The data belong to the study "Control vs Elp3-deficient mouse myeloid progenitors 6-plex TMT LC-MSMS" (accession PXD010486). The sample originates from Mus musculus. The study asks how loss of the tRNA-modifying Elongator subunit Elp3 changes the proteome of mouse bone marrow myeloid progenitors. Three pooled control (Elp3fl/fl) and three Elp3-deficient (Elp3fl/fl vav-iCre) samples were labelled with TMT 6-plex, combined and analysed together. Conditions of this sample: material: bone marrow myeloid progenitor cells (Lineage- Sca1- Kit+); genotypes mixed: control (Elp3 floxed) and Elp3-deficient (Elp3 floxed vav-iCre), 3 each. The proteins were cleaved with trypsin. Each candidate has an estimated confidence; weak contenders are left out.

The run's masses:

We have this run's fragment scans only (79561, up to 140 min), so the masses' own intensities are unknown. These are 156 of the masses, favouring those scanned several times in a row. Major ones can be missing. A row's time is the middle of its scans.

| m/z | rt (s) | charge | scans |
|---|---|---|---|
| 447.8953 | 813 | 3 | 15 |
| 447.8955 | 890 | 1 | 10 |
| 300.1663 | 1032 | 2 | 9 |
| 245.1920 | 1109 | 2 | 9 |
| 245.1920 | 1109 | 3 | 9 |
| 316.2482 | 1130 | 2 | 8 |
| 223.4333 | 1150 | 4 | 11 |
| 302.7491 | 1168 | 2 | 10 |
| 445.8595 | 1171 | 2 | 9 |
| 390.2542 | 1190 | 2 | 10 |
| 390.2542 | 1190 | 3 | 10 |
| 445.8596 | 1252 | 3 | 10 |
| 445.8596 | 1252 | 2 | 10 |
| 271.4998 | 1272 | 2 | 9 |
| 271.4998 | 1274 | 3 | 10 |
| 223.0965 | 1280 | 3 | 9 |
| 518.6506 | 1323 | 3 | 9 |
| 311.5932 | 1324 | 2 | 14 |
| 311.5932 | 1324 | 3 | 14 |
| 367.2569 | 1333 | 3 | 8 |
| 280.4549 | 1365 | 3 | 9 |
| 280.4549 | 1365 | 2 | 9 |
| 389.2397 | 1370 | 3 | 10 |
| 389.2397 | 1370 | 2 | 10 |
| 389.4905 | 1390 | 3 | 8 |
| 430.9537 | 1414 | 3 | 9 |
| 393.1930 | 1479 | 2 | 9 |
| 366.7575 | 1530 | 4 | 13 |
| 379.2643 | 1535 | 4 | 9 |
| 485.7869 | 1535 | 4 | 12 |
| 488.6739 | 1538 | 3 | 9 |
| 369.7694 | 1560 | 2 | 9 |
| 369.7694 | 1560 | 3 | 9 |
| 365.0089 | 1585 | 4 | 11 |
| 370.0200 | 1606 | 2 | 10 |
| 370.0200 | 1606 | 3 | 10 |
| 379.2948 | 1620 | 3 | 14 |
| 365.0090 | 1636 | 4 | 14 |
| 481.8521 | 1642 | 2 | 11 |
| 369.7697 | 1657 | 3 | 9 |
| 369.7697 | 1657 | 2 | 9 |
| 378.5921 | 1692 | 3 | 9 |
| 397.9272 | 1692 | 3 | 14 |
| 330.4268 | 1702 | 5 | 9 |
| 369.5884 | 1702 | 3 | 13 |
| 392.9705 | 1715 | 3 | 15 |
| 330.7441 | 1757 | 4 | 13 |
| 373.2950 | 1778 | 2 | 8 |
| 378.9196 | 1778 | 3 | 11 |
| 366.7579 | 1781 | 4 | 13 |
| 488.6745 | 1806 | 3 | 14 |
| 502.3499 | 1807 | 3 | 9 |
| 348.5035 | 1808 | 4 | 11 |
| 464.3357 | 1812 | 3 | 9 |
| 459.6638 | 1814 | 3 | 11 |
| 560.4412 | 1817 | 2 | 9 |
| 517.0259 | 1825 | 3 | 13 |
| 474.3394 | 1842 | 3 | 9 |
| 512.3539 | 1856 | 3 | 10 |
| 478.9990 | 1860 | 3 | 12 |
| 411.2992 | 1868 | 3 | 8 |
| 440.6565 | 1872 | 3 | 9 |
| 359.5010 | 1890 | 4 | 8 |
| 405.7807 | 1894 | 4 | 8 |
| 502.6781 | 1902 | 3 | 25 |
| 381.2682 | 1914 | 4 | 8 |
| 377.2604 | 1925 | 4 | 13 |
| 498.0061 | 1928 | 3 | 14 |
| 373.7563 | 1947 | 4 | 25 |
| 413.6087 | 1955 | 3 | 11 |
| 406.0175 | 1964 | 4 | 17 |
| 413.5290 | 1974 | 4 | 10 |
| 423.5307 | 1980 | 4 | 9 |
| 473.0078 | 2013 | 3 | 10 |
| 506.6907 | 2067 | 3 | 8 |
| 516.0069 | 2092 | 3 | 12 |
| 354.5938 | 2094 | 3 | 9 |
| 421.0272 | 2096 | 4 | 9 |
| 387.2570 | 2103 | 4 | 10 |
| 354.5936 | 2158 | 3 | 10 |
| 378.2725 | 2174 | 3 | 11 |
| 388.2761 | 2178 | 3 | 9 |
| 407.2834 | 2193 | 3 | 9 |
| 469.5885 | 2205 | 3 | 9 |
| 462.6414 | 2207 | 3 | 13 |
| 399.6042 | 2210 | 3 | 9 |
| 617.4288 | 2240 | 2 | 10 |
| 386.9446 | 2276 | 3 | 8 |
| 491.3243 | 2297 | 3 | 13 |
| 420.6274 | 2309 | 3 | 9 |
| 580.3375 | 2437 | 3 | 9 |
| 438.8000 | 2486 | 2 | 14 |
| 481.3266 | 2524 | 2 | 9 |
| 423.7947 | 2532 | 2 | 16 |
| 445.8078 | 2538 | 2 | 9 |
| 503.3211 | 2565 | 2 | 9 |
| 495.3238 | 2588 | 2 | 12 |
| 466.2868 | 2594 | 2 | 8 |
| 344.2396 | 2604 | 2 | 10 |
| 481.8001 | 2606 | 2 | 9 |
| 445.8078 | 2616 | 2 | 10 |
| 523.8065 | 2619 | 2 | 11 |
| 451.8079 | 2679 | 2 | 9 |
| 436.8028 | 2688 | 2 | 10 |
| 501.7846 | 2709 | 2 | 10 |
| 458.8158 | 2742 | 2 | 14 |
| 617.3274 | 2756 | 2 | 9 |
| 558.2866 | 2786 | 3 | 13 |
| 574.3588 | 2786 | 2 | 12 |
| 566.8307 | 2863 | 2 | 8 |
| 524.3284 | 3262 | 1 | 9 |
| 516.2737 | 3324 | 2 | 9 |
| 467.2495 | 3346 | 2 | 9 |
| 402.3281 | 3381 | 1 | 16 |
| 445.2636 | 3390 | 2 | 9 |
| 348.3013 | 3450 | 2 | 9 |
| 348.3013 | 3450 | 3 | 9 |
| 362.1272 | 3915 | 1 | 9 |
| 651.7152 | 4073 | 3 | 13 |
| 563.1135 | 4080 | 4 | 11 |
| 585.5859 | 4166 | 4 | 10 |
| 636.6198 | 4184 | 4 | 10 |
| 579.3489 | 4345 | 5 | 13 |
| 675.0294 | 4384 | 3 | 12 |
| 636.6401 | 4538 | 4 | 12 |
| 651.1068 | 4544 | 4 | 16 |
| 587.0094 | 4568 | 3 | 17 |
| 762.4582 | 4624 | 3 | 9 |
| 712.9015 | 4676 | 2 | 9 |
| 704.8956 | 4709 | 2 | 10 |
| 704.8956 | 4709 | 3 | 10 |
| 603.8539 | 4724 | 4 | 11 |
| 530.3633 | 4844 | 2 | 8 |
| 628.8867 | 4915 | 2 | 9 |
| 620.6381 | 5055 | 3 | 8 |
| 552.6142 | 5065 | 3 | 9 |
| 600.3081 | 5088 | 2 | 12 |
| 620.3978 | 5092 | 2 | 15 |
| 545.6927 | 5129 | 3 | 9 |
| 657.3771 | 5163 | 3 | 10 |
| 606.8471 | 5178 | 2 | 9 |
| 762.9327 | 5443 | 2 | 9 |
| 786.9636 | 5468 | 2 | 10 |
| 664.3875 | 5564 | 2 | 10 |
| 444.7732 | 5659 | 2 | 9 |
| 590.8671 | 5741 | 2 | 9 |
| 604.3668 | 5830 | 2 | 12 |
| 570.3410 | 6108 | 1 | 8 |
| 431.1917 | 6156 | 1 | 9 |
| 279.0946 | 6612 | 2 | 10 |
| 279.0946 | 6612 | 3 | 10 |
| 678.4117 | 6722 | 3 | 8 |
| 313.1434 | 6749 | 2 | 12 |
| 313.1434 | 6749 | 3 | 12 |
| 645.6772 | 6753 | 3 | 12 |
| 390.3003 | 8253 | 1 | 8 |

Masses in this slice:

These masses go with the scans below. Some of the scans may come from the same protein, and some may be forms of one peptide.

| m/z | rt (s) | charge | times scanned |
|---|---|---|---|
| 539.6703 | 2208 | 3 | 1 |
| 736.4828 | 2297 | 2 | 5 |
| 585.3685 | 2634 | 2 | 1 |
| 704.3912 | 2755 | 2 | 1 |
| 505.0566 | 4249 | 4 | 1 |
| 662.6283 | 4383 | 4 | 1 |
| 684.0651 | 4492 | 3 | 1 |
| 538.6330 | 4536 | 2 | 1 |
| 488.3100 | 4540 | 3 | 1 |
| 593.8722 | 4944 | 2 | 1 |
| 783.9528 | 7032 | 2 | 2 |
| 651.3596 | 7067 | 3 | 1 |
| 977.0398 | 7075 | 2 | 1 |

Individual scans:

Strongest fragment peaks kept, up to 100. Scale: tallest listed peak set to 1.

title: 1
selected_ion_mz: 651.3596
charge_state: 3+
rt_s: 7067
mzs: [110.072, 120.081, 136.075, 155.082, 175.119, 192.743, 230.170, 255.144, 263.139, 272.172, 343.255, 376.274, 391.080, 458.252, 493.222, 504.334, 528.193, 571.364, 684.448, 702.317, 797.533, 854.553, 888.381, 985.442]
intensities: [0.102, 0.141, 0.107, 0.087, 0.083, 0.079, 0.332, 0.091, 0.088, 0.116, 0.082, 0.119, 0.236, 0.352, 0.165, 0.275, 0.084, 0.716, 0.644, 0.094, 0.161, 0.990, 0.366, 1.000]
What each peak is: 175.119 is y1 | 272.172 is y2 | 458.252 is y3 | 702.317 is y5 | 888.381 is y7 | 985.442 is y8 | 493.222 is y8^2 | 343.255 is b1 | 571.364 is b3 | 684.448 is b4 | 797.533 is b5 | 854.553 is b6 | 255.144 is y2-17 | 155.082 is internal-PG | 528.193 is internal-PGEED | 230.170 is cleaved tag
Rank 1: (tmt)-ILDIIGLPGEEDWPR
Confidence: 0.99
Protein: Cyclin-dependent kinase 6 (Cdk6, Q64261)

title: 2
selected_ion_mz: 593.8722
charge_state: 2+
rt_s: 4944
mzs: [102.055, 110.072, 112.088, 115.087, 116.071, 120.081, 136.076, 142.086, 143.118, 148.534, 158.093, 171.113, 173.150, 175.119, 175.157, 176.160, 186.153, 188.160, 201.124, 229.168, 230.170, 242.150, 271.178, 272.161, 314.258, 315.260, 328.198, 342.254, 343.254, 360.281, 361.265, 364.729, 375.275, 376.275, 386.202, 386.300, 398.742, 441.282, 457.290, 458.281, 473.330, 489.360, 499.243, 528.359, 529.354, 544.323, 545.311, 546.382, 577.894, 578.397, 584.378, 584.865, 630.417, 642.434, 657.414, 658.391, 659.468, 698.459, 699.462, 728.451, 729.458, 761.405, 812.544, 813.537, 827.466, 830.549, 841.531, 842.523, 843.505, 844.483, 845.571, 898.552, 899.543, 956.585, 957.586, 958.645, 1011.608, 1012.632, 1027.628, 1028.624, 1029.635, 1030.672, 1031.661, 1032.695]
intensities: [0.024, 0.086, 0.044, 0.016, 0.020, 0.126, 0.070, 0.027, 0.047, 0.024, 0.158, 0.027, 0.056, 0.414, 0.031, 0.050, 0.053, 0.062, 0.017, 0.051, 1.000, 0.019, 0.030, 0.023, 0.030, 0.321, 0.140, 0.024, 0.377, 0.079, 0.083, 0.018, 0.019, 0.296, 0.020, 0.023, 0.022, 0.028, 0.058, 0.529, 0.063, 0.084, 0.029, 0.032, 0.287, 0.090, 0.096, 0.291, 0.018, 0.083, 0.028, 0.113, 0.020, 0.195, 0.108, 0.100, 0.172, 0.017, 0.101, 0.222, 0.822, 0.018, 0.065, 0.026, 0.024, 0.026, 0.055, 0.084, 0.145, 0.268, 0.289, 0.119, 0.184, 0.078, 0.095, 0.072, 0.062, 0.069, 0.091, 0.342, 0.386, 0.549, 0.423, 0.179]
What each peak is: 175.119 is y1 | 529.354 is y5 | 642.434 is y6 | 729.458 is y7 | 844.483 is y8 | 343.254 is b1 | 458.281 is b2 | 545.311 is b3 | 658.391 is b4 | 842.523 is b6 | 899.543 is b7 | 1012.632 is b8 | 158.093 is y1-17 | 271.178 is y2-17 | 328.198 is y3-17 | 441.282 is y4-17 | 827.466 is y8-17 | 315.260 is a1 | 584.865 is prec-18^2 | 242.150 is internal-AIG | 272.161 is internal-SLA | 112.088 is imm. R-17 | 230.170 is cleaved tag
Rank 1: (tmt)-LN(deam)SLAIGLR
Confidence: 0.99
Protein: Delta-1-pyrroline-5-carboxylate synthase (Aldh18a1, Q9Z110)

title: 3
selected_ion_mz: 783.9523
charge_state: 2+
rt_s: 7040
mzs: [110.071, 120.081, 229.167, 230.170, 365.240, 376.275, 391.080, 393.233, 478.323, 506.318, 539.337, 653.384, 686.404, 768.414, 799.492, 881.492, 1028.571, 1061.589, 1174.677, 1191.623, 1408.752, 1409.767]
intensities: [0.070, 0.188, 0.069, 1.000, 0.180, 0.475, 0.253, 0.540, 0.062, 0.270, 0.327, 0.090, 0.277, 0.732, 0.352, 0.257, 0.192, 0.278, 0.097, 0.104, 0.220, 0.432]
What each peak is: 376.275 is y1 | 539.337 is y2 | 686.404 is y3 | 799.492 is y4 | 1061.589 is y6 | 1174.677 is y7 | 393.233 is b1 | 506.318 is b2 | 653.384 is b3 | 768.414 is b4 | 881.492 is b5 | 1028.571 is b6 | 1191.623 is b7 | 365.240 is a1 | 478.323 is a2 | 120.081 is imm. F | 230.170 is cleaved tag
Rank 1: (tmt)-YIFDLFYK(tmt)
Confidence: 0.99
Protein: Protein BUD31 homolog (Bud31, Q6PGH1)

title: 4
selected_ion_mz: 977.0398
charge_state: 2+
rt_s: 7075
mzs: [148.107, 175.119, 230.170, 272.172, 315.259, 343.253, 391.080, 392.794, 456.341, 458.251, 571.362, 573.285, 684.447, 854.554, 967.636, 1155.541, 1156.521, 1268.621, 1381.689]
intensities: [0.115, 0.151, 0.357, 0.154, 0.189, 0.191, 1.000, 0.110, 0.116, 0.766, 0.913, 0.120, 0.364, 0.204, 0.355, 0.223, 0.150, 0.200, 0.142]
What each peak is: 175.119 is y1 | 272.172 is y2 | 458.251 is y3 | 573.285 is y4 | 1155.541 is y10 | 1268.621 is y11 | 343.253 is b1 | 456.341 is b2 | 571.362 is b3 | 684.447 is b4 | 854.554 is b6 | 967.636 is b7 | 315.259 is a1 | 230.170 is cleaved tag
Rank 1: (tmt)-ILDIIGLPGEEDWPR as its M+1 isotope
Confidence: 0.99
Protein: Cyclin-dependent kinase 6 (Cdk6, Q64261)

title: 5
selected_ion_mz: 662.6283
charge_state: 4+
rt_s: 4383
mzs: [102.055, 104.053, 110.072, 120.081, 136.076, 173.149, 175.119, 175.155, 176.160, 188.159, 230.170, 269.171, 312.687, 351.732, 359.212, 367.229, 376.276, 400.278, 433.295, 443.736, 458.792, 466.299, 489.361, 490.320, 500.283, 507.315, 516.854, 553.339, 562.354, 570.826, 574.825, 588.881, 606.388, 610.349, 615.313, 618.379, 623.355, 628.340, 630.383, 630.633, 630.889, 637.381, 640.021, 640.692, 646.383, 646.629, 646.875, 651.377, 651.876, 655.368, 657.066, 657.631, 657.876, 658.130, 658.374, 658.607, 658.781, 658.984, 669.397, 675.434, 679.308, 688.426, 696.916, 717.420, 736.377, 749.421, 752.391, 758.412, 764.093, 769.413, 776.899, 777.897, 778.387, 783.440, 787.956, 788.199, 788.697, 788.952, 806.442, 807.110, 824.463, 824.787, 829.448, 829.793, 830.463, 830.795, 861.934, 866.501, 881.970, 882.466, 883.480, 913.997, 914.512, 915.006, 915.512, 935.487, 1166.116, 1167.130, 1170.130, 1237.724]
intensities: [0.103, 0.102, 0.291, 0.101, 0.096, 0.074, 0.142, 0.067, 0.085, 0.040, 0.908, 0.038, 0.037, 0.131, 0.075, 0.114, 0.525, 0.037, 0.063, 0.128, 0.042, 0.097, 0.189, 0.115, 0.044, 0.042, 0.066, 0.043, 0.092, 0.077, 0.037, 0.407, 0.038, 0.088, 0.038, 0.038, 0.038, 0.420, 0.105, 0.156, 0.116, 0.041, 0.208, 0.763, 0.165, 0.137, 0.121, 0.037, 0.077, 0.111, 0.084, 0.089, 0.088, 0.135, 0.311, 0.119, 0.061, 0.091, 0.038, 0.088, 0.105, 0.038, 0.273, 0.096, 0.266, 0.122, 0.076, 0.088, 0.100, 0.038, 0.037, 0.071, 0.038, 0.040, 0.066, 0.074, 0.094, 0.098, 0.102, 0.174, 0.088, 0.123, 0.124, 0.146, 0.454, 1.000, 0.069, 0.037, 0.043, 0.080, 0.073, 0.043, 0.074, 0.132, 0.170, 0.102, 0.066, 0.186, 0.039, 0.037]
What each peak is: 376.276 is y1 | 489.361 is y2 | 675.434 is y3 | 516.854 is y4^2 | 588.881 is y6^2 | 696.916 is y8^2 | 359.212 is b1 | 570.826 is b5^2 | 628.340 is b6^2 | 736.377 is b8^2 | 637.381 is y7-18^2 | 658.130 is prec-18^4 | 658.374 is prec-17^4 | 102.055 is imm. E | 120.081 is imm. F | 136.076 is imm. Y | 230.170 is cleaved tag
Rank 1: (tmt)-EFNK(tmt)YDTDGSK(tmt)WIK(tmt)
Confidence: 0.99
Protein: Actin-related protein 3 (Actr3, Q99JY9)

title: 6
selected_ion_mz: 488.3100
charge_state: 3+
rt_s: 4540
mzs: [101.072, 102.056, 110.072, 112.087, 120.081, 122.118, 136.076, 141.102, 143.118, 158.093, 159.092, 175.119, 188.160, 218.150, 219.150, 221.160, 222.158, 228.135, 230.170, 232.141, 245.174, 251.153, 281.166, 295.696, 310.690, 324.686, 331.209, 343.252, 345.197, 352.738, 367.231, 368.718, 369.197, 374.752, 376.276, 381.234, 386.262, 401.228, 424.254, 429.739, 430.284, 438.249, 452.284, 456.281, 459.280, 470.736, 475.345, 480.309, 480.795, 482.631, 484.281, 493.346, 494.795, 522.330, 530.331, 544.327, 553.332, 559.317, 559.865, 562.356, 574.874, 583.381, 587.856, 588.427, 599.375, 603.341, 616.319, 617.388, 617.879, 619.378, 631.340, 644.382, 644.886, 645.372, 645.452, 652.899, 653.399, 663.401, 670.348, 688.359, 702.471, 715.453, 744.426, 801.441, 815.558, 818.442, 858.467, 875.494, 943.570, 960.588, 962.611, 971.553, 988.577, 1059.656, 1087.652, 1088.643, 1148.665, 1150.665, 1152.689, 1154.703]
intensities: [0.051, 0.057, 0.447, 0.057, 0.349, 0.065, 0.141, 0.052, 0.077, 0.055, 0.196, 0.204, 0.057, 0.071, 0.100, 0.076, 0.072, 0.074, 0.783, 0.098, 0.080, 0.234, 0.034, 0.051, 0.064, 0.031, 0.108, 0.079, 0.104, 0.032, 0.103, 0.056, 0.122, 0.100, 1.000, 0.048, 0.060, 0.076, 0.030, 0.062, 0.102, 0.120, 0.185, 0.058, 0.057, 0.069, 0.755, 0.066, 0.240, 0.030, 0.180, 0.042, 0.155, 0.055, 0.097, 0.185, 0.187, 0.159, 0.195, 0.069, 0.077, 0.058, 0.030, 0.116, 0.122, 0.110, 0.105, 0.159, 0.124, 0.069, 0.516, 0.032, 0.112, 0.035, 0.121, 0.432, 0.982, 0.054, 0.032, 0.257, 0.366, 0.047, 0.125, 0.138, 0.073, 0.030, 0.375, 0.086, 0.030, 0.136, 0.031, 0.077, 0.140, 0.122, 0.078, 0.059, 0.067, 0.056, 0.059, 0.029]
What each peak is: 376.276 is y1 | 475.345 is y2 | 588.427 is y3 | 645.452 is y4 | 702.471 is y5 | 815.558 is y6 | 962.611 is y7 | 559.865 is y8^2 | 345.197 is b1 | 251.153 is b2^2 | 324.686 is b3^2 | 381.234 is b4^2 | 875.494 is b6 | 438.249 is b6^2 | 988.577 is b7 | 494.795 is b7^2 | 1087.652 is b8 | 544.327 is b8^2 | 631.340 is b3-17 | 744.426 is b4-17 | 801.441 is b5-17 | 401.228 is b5-17^2 | 858.467 is b6-17 | 429.739 is b6-17^2 | 971.553 is b7-17 | 960.588 is a7 | 1059.656 is a8 | 482.631 is prec-17^3 | 228.135 is internal-LGG | 112.087 is imm. R-17 | 120.081 is imm. F | 230.170 is cleaved tag
Rank 1: (tmt)-DRFLGGLVK(tmt)
Confidence: 0.99
Protein: Extended synaptotagmin-1 (Esyt1, Q3U7R1)

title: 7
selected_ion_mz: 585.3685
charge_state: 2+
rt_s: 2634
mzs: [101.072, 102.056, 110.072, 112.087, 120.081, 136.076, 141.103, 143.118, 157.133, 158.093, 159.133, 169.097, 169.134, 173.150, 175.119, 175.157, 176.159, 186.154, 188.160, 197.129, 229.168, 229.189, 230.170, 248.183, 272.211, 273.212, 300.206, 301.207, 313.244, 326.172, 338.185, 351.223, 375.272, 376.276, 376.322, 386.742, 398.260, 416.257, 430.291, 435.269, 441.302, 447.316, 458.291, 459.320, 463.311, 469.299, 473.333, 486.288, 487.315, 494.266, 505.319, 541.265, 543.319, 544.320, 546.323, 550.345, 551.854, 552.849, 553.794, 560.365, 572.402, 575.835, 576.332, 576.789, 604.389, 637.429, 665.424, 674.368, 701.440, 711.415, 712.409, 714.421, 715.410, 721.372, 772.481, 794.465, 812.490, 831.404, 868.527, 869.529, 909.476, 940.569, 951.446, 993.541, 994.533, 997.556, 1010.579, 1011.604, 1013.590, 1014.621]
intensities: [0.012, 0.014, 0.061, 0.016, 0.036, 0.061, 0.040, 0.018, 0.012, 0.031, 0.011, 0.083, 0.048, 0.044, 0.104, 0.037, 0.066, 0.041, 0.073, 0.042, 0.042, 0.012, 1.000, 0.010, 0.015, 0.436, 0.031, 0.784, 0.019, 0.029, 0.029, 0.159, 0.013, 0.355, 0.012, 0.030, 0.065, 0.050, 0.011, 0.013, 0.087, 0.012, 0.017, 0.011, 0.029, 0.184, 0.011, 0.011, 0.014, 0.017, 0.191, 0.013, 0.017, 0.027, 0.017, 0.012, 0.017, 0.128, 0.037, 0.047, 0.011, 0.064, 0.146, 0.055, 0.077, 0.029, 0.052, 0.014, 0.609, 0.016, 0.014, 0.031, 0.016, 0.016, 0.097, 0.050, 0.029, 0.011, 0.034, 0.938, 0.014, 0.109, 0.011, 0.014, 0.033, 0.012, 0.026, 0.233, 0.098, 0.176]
What each peak is: 376.276 is y1 | 505.319 is y2 | 604.389 is y3 | 701.440 is y4 | 351.223 is y4^2 | 772.481 is y5 | 386.742 is y5^2 | 869.529 is y6 | 435.269 is y6^2 | 301.207 is b1 | 398.260 is b2 | 469.299 is b3 | 665.424 is b5 | 794.465 is b6 | 273.212 is a1 | 441.302 is a3 | 637.429 is a5 | 141.103 is internal-PA-28 | 169.097 is internal-PA | 169.134 is internal-PV-28 | 197.129 is internal-PV | 326.172 is internal-PVE | 102.056 is imm. E | 230.170 is cleaved tag
Rank 1: (tmt)-APAPVEK(tmt)
Confidence: 0.98
Protein: Histone H1.3 (H1-3, P43277) (or a close relative)

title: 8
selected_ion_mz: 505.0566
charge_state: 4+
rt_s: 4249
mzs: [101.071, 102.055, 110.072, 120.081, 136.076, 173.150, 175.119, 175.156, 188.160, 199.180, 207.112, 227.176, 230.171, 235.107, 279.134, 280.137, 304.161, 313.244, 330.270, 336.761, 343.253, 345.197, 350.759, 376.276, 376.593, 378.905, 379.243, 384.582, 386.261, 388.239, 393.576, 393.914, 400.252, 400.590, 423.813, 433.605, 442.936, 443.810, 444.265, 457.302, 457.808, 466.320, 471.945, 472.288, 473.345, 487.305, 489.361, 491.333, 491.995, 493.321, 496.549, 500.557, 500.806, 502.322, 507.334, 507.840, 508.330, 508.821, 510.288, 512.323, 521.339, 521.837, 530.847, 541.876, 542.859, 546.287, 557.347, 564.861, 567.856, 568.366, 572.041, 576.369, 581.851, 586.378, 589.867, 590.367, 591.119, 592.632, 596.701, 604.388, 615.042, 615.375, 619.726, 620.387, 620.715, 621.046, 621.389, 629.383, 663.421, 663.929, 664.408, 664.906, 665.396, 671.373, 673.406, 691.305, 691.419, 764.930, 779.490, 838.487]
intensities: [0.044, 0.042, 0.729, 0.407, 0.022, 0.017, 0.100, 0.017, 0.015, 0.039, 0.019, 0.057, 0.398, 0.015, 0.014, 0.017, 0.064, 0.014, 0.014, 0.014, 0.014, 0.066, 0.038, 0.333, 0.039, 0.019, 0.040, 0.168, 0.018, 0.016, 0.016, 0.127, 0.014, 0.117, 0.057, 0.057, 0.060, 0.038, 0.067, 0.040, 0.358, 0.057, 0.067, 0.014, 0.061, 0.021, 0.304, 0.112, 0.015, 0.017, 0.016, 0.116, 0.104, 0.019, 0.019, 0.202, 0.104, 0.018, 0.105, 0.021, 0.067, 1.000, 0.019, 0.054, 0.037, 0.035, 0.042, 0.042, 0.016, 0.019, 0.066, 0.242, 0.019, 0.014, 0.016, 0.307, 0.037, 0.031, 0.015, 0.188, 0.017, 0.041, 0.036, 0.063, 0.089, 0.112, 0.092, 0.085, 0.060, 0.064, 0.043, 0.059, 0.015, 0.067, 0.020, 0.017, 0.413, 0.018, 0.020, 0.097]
What each peak is: 376.276 is y1 | 489.361 is y2 | 604.388 is y3 | 691.419 is y4 | 838.487 is y5 | 345.197 is b1 | 444.265 is b2 | 557.347 is b3 | 457.808 is b4^2 | 521.837 is b5^2 | 590.367 is b6^2 | 393.914 is b6^3 | 442.936 is b7^3 | 471.945 is b8^3 | 764.930 is b9^2 | 510.288 is b9^3 | 586.378 is y3-18 | 673.406 is y4-18 | 581.851 is b6-17^2 | 500.557 is prec-18^4 | 207.112 is internal-FS-28 | 235.107 is internal-FS | 101.071 is imm. Q | 110.072 is imm. H | 120.081 is imm. F | 230.171 is cleaved tag | 500.806 is prec-18^4 iso1
Rank 1: (tmt)-DVLK(tmt)QHFSDLK(tmt)
Confidence: 0.99
Protein: Cytokine receptor-like factor 3 (Crlf3, Q9Z2L7)

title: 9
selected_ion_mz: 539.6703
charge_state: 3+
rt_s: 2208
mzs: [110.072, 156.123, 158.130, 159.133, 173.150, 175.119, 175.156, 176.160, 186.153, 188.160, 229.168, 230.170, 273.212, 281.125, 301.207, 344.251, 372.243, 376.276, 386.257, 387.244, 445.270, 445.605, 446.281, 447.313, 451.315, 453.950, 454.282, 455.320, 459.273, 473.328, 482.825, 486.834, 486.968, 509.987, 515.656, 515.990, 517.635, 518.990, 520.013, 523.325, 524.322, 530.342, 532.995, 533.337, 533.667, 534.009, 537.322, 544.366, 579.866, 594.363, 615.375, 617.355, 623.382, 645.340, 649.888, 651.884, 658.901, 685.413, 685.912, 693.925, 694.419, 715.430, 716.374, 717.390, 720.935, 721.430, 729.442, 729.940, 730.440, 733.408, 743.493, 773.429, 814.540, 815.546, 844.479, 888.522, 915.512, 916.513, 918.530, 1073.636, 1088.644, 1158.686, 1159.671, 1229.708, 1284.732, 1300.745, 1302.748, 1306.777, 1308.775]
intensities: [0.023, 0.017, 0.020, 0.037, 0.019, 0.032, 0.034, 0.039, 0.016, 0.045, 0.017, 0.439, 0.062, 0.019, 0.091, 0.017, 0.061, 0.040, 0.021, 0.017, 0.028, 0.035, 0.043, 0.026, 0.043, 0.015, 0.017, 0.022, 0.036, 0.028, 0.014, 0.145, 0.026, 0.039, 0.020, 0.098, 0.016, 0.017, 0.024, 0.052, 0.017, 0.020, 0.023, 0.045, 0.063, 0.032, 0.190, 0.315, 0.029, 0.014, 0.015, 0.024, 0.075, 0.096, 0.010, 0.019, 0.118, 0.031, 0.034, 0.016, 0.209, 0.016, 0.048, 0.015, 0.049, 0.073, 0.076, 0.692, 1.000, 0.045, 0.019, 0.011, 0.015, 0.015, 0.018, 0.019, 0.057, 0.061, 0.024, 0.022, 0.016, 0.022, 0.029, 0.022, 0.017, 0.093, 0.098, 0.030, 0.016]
What each peak is: 447.313 is y2 | 544.366 is y3 | 451.315 is y4^2 | 486.834 is y5^2 | 579.866 is y7^2 | 623.382 is y8^2 | 658.901 is y9^2 | 301.207 is b1 | 372.243 is b2 | 459.273 is b3 | 645.340 is b5 | 716.374 is b6 | 1073.636 is b7 | 537.322 is b7^2 | 273.212 is a1 | 344.251 is a2 | 533.667 is prec-18^3 | 230.170 is cleaved tag
Rank 1: (tmt)-AASGEAK(tmt)PK(tmt)A
Confidence: 0.99
Protein: Histone H1.3 (H1-3, P43277) (or a close relative)

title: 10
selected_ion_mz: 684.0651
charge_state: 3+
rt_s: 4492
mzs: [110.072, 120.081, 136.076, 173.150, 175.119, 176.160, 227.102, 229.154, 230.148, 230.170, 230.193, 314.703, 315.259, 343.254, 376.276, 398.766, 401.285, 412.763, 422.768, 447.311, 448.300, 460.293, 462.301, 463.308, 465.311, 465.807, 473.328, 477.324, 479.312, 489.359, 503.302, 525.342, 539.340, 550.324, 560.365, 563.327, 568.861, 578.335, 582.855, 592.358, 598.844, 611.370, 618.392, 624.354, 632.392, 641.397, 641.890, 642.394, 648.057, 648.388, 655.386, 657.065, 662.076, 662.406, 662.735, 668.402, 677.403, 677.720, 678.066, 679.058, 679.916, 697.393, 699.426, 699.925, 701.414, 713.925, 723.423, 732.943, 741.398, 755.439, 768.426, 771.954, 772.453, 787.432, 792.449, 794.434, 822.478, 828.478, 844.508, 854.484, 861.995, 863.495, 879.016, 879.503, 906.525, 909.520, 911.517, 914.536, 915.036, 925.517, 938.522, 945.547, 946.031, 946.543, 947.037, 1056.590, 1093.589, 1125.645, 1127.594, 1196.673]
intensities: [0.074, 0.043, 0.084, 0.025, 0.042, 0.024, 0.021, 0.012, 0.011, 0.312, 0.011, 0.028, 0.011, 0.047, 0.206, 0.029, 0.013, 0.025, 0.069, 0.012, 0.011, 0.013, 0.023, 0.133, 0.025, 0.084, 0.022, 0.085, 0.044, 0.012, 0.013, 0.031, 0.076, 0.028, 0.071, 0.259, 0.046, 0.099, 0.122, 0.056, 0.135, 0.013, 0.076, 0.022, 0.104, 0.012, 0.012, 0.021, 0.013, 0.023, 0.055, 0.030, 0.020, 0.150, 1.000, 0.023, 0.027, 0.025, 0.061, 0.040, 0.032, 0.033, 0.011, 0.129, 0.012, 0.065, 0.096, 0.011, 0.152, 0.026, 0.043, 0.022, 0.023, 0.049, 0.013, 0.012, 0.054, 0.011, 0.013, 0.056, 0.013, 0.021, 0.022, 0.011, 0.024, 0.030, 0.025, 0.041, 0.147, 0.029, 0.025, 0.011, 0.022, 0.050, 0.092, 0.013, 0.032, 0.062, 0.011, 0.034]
What each peak is: 376.276 is y1 | 477.324 is y2 | 624.354 is y3 | 787.432 is y4 | 854.484 is y10^2 | 343.254 is b1 | 401.285 is b3^2 | 465.807 is b4^2 | 539.340 is b5^2 | 582.855 is b6^2 | 632.392 is b7^2 | 713.925 is b8^2 | 460.293 is y2-17 | 560.365 is y3-64 | 723.423 is y4-64 | 1056.590 is y7-64 | 822.478 is y10-64^2 | 315.259 is a1 | 662.735 is prec-64^3 | 678.066 is prec-18^3 | 120.081 is imm. F | 136.076 is imm. Y | 230.170 is cleaved tag
Rank 1: (tmt)-LTK(tmt)EFSVYM(ox)TK(tmt)
Confidence: 0.95
Protein: Aspartate aminotransferase, mitochondrial (Got2, P05202)
Apparently also in the isolation window: (tmt)-RLEPVVSDAIYDSK(tmt) (3+), giving 463.308 is y2 | 578.335 is y3 | 741.398 is y4 | 925.517 is y6 | 1125.645 is b8

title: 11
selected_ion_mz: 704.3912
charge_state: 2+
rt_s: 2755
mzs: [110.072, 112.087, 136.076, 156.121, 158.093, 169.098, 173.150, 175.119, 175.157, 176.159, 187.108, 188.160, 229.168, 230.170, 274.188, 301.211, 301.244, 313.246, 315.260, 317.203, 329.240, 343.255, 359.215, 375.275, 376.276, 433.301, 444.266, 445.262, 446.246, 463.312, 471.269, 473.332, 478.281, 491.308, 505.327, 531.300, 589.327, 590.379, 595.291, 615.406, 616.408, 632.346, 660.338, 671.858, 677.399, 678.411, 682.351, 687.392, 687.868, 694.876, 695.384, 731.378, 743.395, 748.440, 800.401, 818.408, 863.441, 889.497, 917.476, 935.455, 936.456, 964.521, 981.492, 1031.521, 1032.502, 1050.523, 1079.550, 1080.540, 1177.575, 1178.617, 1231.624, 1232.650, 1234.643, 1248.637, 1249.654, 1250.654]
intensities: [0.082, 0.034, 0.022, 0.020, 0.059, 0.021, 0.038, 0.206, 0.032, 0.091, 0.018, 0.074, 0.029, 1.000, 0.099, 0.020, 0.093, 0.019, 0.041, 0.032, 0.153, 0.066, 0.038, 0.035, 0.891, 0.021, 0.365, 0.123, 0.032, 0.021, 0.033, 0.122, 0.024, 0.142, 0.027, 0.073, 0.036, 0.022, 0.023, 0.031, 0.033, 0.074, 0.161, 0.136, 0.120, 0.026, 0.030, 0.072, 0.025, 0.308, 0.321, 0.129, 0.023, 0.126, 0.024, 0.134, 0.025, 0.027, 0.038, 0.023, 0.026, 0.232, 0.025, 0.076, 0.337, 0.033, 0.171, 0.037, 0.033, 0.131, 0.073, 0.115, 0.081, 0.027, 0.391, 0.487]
What each peak is: 376.276 is y1 | 491.308 is y2 | 590.379 is y3 | 677.399 is y4 | 748.440 is y5 | 964.521 is y7 | 1079.550 is y8 | 329.240 is b1 | 444.266 is b2 | 531.300 is b3 | 660.338 is b4 | 731.378 is b5 | 818.408 is b6 | 917.476 is b7 | 1032.502 is b8 | 800.401 is b6-18 | 301.244 is a1 | 632.346 is a4 | 695.384 is prec-18^2 | 169.098 is internal-SV-18 | 187.108 is internal-SV | 230.170 is cleaved tag
Rank 1: (tmt)-VDSEASVDK(tmt)
Confidence: 0.99
Protein: Delta-1-pyrroline-5-carboxylate synthase (Aldh18a1, Q9Z110)

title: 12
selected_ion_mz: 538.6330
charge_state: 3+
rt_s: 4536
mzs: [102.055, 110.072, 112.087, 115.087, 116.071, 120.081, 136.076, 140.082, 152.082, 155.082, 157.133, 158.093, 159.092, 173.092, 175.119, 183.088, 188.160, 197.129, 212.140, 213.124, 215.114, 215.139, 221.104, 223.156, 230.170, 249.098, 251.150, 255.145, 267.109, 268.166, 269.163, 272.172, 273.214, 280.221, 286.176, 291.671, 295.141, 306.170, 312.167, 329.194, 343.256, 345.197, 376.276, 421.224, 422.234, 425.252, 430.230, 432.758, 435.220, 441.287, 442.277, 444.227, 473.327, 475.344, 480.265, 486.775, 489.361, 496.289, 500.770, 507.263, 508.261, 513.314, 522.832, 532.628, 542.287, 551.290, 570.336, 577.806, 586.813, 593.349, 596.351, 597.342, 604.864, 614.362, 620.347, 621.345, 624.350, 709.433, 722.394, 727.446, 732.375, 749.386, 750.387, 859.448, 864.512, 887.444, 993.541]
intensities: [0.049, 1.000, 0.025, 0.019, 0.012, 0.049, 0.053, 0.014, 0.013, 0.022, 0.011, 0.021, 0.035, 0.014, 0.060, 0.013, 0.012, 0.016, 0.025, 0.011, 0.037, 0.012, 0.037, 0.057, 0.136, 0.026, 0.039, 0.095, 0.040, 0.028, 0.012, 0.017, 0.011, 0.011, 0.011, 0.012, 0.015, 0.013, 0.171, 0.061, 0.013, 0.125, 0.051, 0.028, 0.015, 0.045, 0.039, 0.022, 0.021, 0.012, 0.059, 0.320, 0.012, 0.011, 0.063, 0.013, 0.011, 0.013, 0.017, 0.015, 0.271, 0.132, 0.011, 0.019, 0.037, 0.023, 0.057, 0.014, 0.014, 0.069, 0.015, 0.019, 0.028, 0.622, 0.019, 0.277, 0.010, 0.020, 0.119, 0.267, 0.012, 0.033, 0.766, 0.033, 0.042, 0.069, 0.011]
What each peak is: 175.119 is y1 | 272.172 is y2 | 329.194 is y3 | 442.277 is y4 | 513.314 is y5 | 614.362 is y6 | 727.446 is y7 | 864.512 is y8 | 432.758 is y8^2 | 993.541 is y9 | 345.197 is b1 | 508.261 is b2 | 621.345 is b3 | 750.387 is b4 | 887.444 is b5 | 444.227 is b5^2 | 500.770 is b6^2 | 551.290 is b7^2 | 586.813 is b8^2 | 158.093 is y1-17 | 255.145 is y2-17 | 312.167 is y3-17 | 425.252 is y4-17 | 496.289 is y5-17 | 596.351 is y6-18 | 597.342 is y6-17 | 709.433 is y7-18 | 732.375 is b4-18 | 435.220 is b5-18^2 | 542.287 is b7-18^2 | 577.806 is b8-18^2 | 480.265 is a2 | 593.349 is a3 | 722.394 is a4 | 859.448 is a5 | 532.628 is prec-18^3 | 155.082 is internal-GP | 173.092 is internal-TA | 197.129 is internal-IT-18 | 215.139 is internal-IT | 223.156 is internal-HI-28 | 249.098 is internal-EH-18 | 251.150 is internal-HI | 267.109 is internal-EH | 268.166 is internal-IGP | 286.176 is internal-ITA | 102.055 is imm. E | 110.072 is imm. H | 112.087 is imm. R-17 | 136.076 is imm. Y | 230.170 is cleaved tag
Rank 1: (tmt)-DYLEHITAIGPR
Confidence: 0.99
Protein: Endoplasmic reticulum metallopeptidase 1 (Ermp1, Q3UVK0)

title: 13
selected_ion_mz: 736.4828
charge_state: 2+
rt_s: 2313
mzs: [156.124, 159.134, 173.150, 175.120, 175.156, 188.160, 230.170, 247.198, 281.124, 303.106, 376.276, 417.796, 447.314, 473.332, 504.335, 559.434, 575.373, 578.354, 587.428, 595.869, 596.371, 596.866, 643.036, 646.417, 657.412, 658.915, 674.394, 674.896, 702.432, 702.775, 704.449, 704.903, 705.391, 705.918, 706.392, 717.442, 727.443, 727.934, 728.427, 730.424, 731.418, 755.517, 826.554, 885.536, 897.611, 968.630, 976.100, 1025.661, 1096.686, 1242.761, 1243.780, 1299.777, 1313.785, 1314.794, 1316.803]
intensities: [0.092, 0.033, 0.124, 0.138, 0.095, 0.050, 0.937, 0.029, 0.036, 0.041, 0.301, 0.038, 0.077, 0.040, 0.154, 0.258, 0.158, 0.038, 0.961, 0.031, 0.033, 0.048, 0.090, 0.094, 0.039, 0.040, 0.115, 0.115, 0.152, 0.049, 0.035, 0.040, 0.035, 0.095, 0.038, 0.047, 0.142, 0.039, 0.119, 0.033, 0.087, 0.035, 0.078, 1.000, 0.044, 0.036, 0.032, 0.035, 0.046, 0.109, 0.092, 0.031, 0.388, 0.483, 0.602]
What each peak is: 376.276 is y1 | 447.314 is y2 | 504.335 is y3 | 575.373 is y4 | 717.442 is y6 | 885.536 is y8 | 587.428 is b1 | 755.517 is b3 | 826.554 is b4 | 968.630 is b6 | 1025.661 is b7 | 1096.686 is b8 | 559.434 is a1 | 230.170 is cleaved tag
Rank 1: (tmt)-K(tmt)PAAAAGAK(tmt)
Confidence: 0.99
Protein: Histone H1.3 (H1-3, P43277) (or a close relative)

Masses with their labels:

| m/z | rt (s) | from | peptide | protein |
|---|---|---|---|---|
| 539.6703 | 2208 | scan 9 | (tmt)-AASGEAK(tmt)PK(tmt)A | H1-3 (or a close relative) |
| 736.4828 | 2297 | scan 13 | (tmt)-K(tmt)PAAAAGAK(tmt) | H1-3 (or a close relative) |
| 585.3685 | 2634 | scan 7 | (tmt)-APAPVEK(tmt) | H1-3 (or a close relative) |
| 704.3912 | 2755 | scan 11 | (tmt)-VDSEASVDK(tmt) | Aldh18a1 |
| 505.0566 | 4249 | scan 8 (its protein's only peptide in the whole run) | (tmt)-DVLK(tmt)QHFSDLK(tmt) | Crlf3 (rests on one peptide) |
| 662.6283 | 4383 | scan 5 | (tmt)-EFNK(tmt)YDTDGSK(tmt)WIK(tmt) | Actr3 |
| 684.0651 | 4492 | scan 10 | (tmt)-LTK(tmt)EFSVYM(ox)TK(tmt) | Got2 |
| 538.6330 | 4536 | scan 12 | (tmt)-DYLEHITAIGPR | Ermp1 |
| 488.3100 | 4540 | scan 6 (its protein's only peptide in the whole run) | (tmt)-DRFLGGLVK(tmt) | Esyt1 (rests on one peptide) |
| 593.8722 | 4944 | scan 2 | (tmt)-LN(deam)SLAIGLR | Aldh18a1 |
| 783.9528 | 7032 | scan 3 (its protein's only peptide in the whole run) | (tmt)-YIFDLFYK(tmt) | Bud31 (rests on one peptide) |
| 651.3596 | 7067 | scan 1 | (tmt)-ILDIIGLPGEEDWPR | Cdk6 |
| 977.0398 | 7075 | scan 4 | (tmt)-ILDIIGLPGEEDWPR as its M+1 isotope | Cdk6 |

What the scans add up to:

- Scans 2 and 11: 2 peptides of Delta-1-pyrroline-5-carboxylate synthase (Aldh18a1, Q9Z110). These scans cover residues 433-441 and 588-596 of its 795 residues.
- Scans 7, 9 and 13: 3 peptides of Histone H1.3 (H1-3, P43277). These scans cover residues 11-17, 112-121 and 161-169 of its 221 residues. Each could also come from a close relative.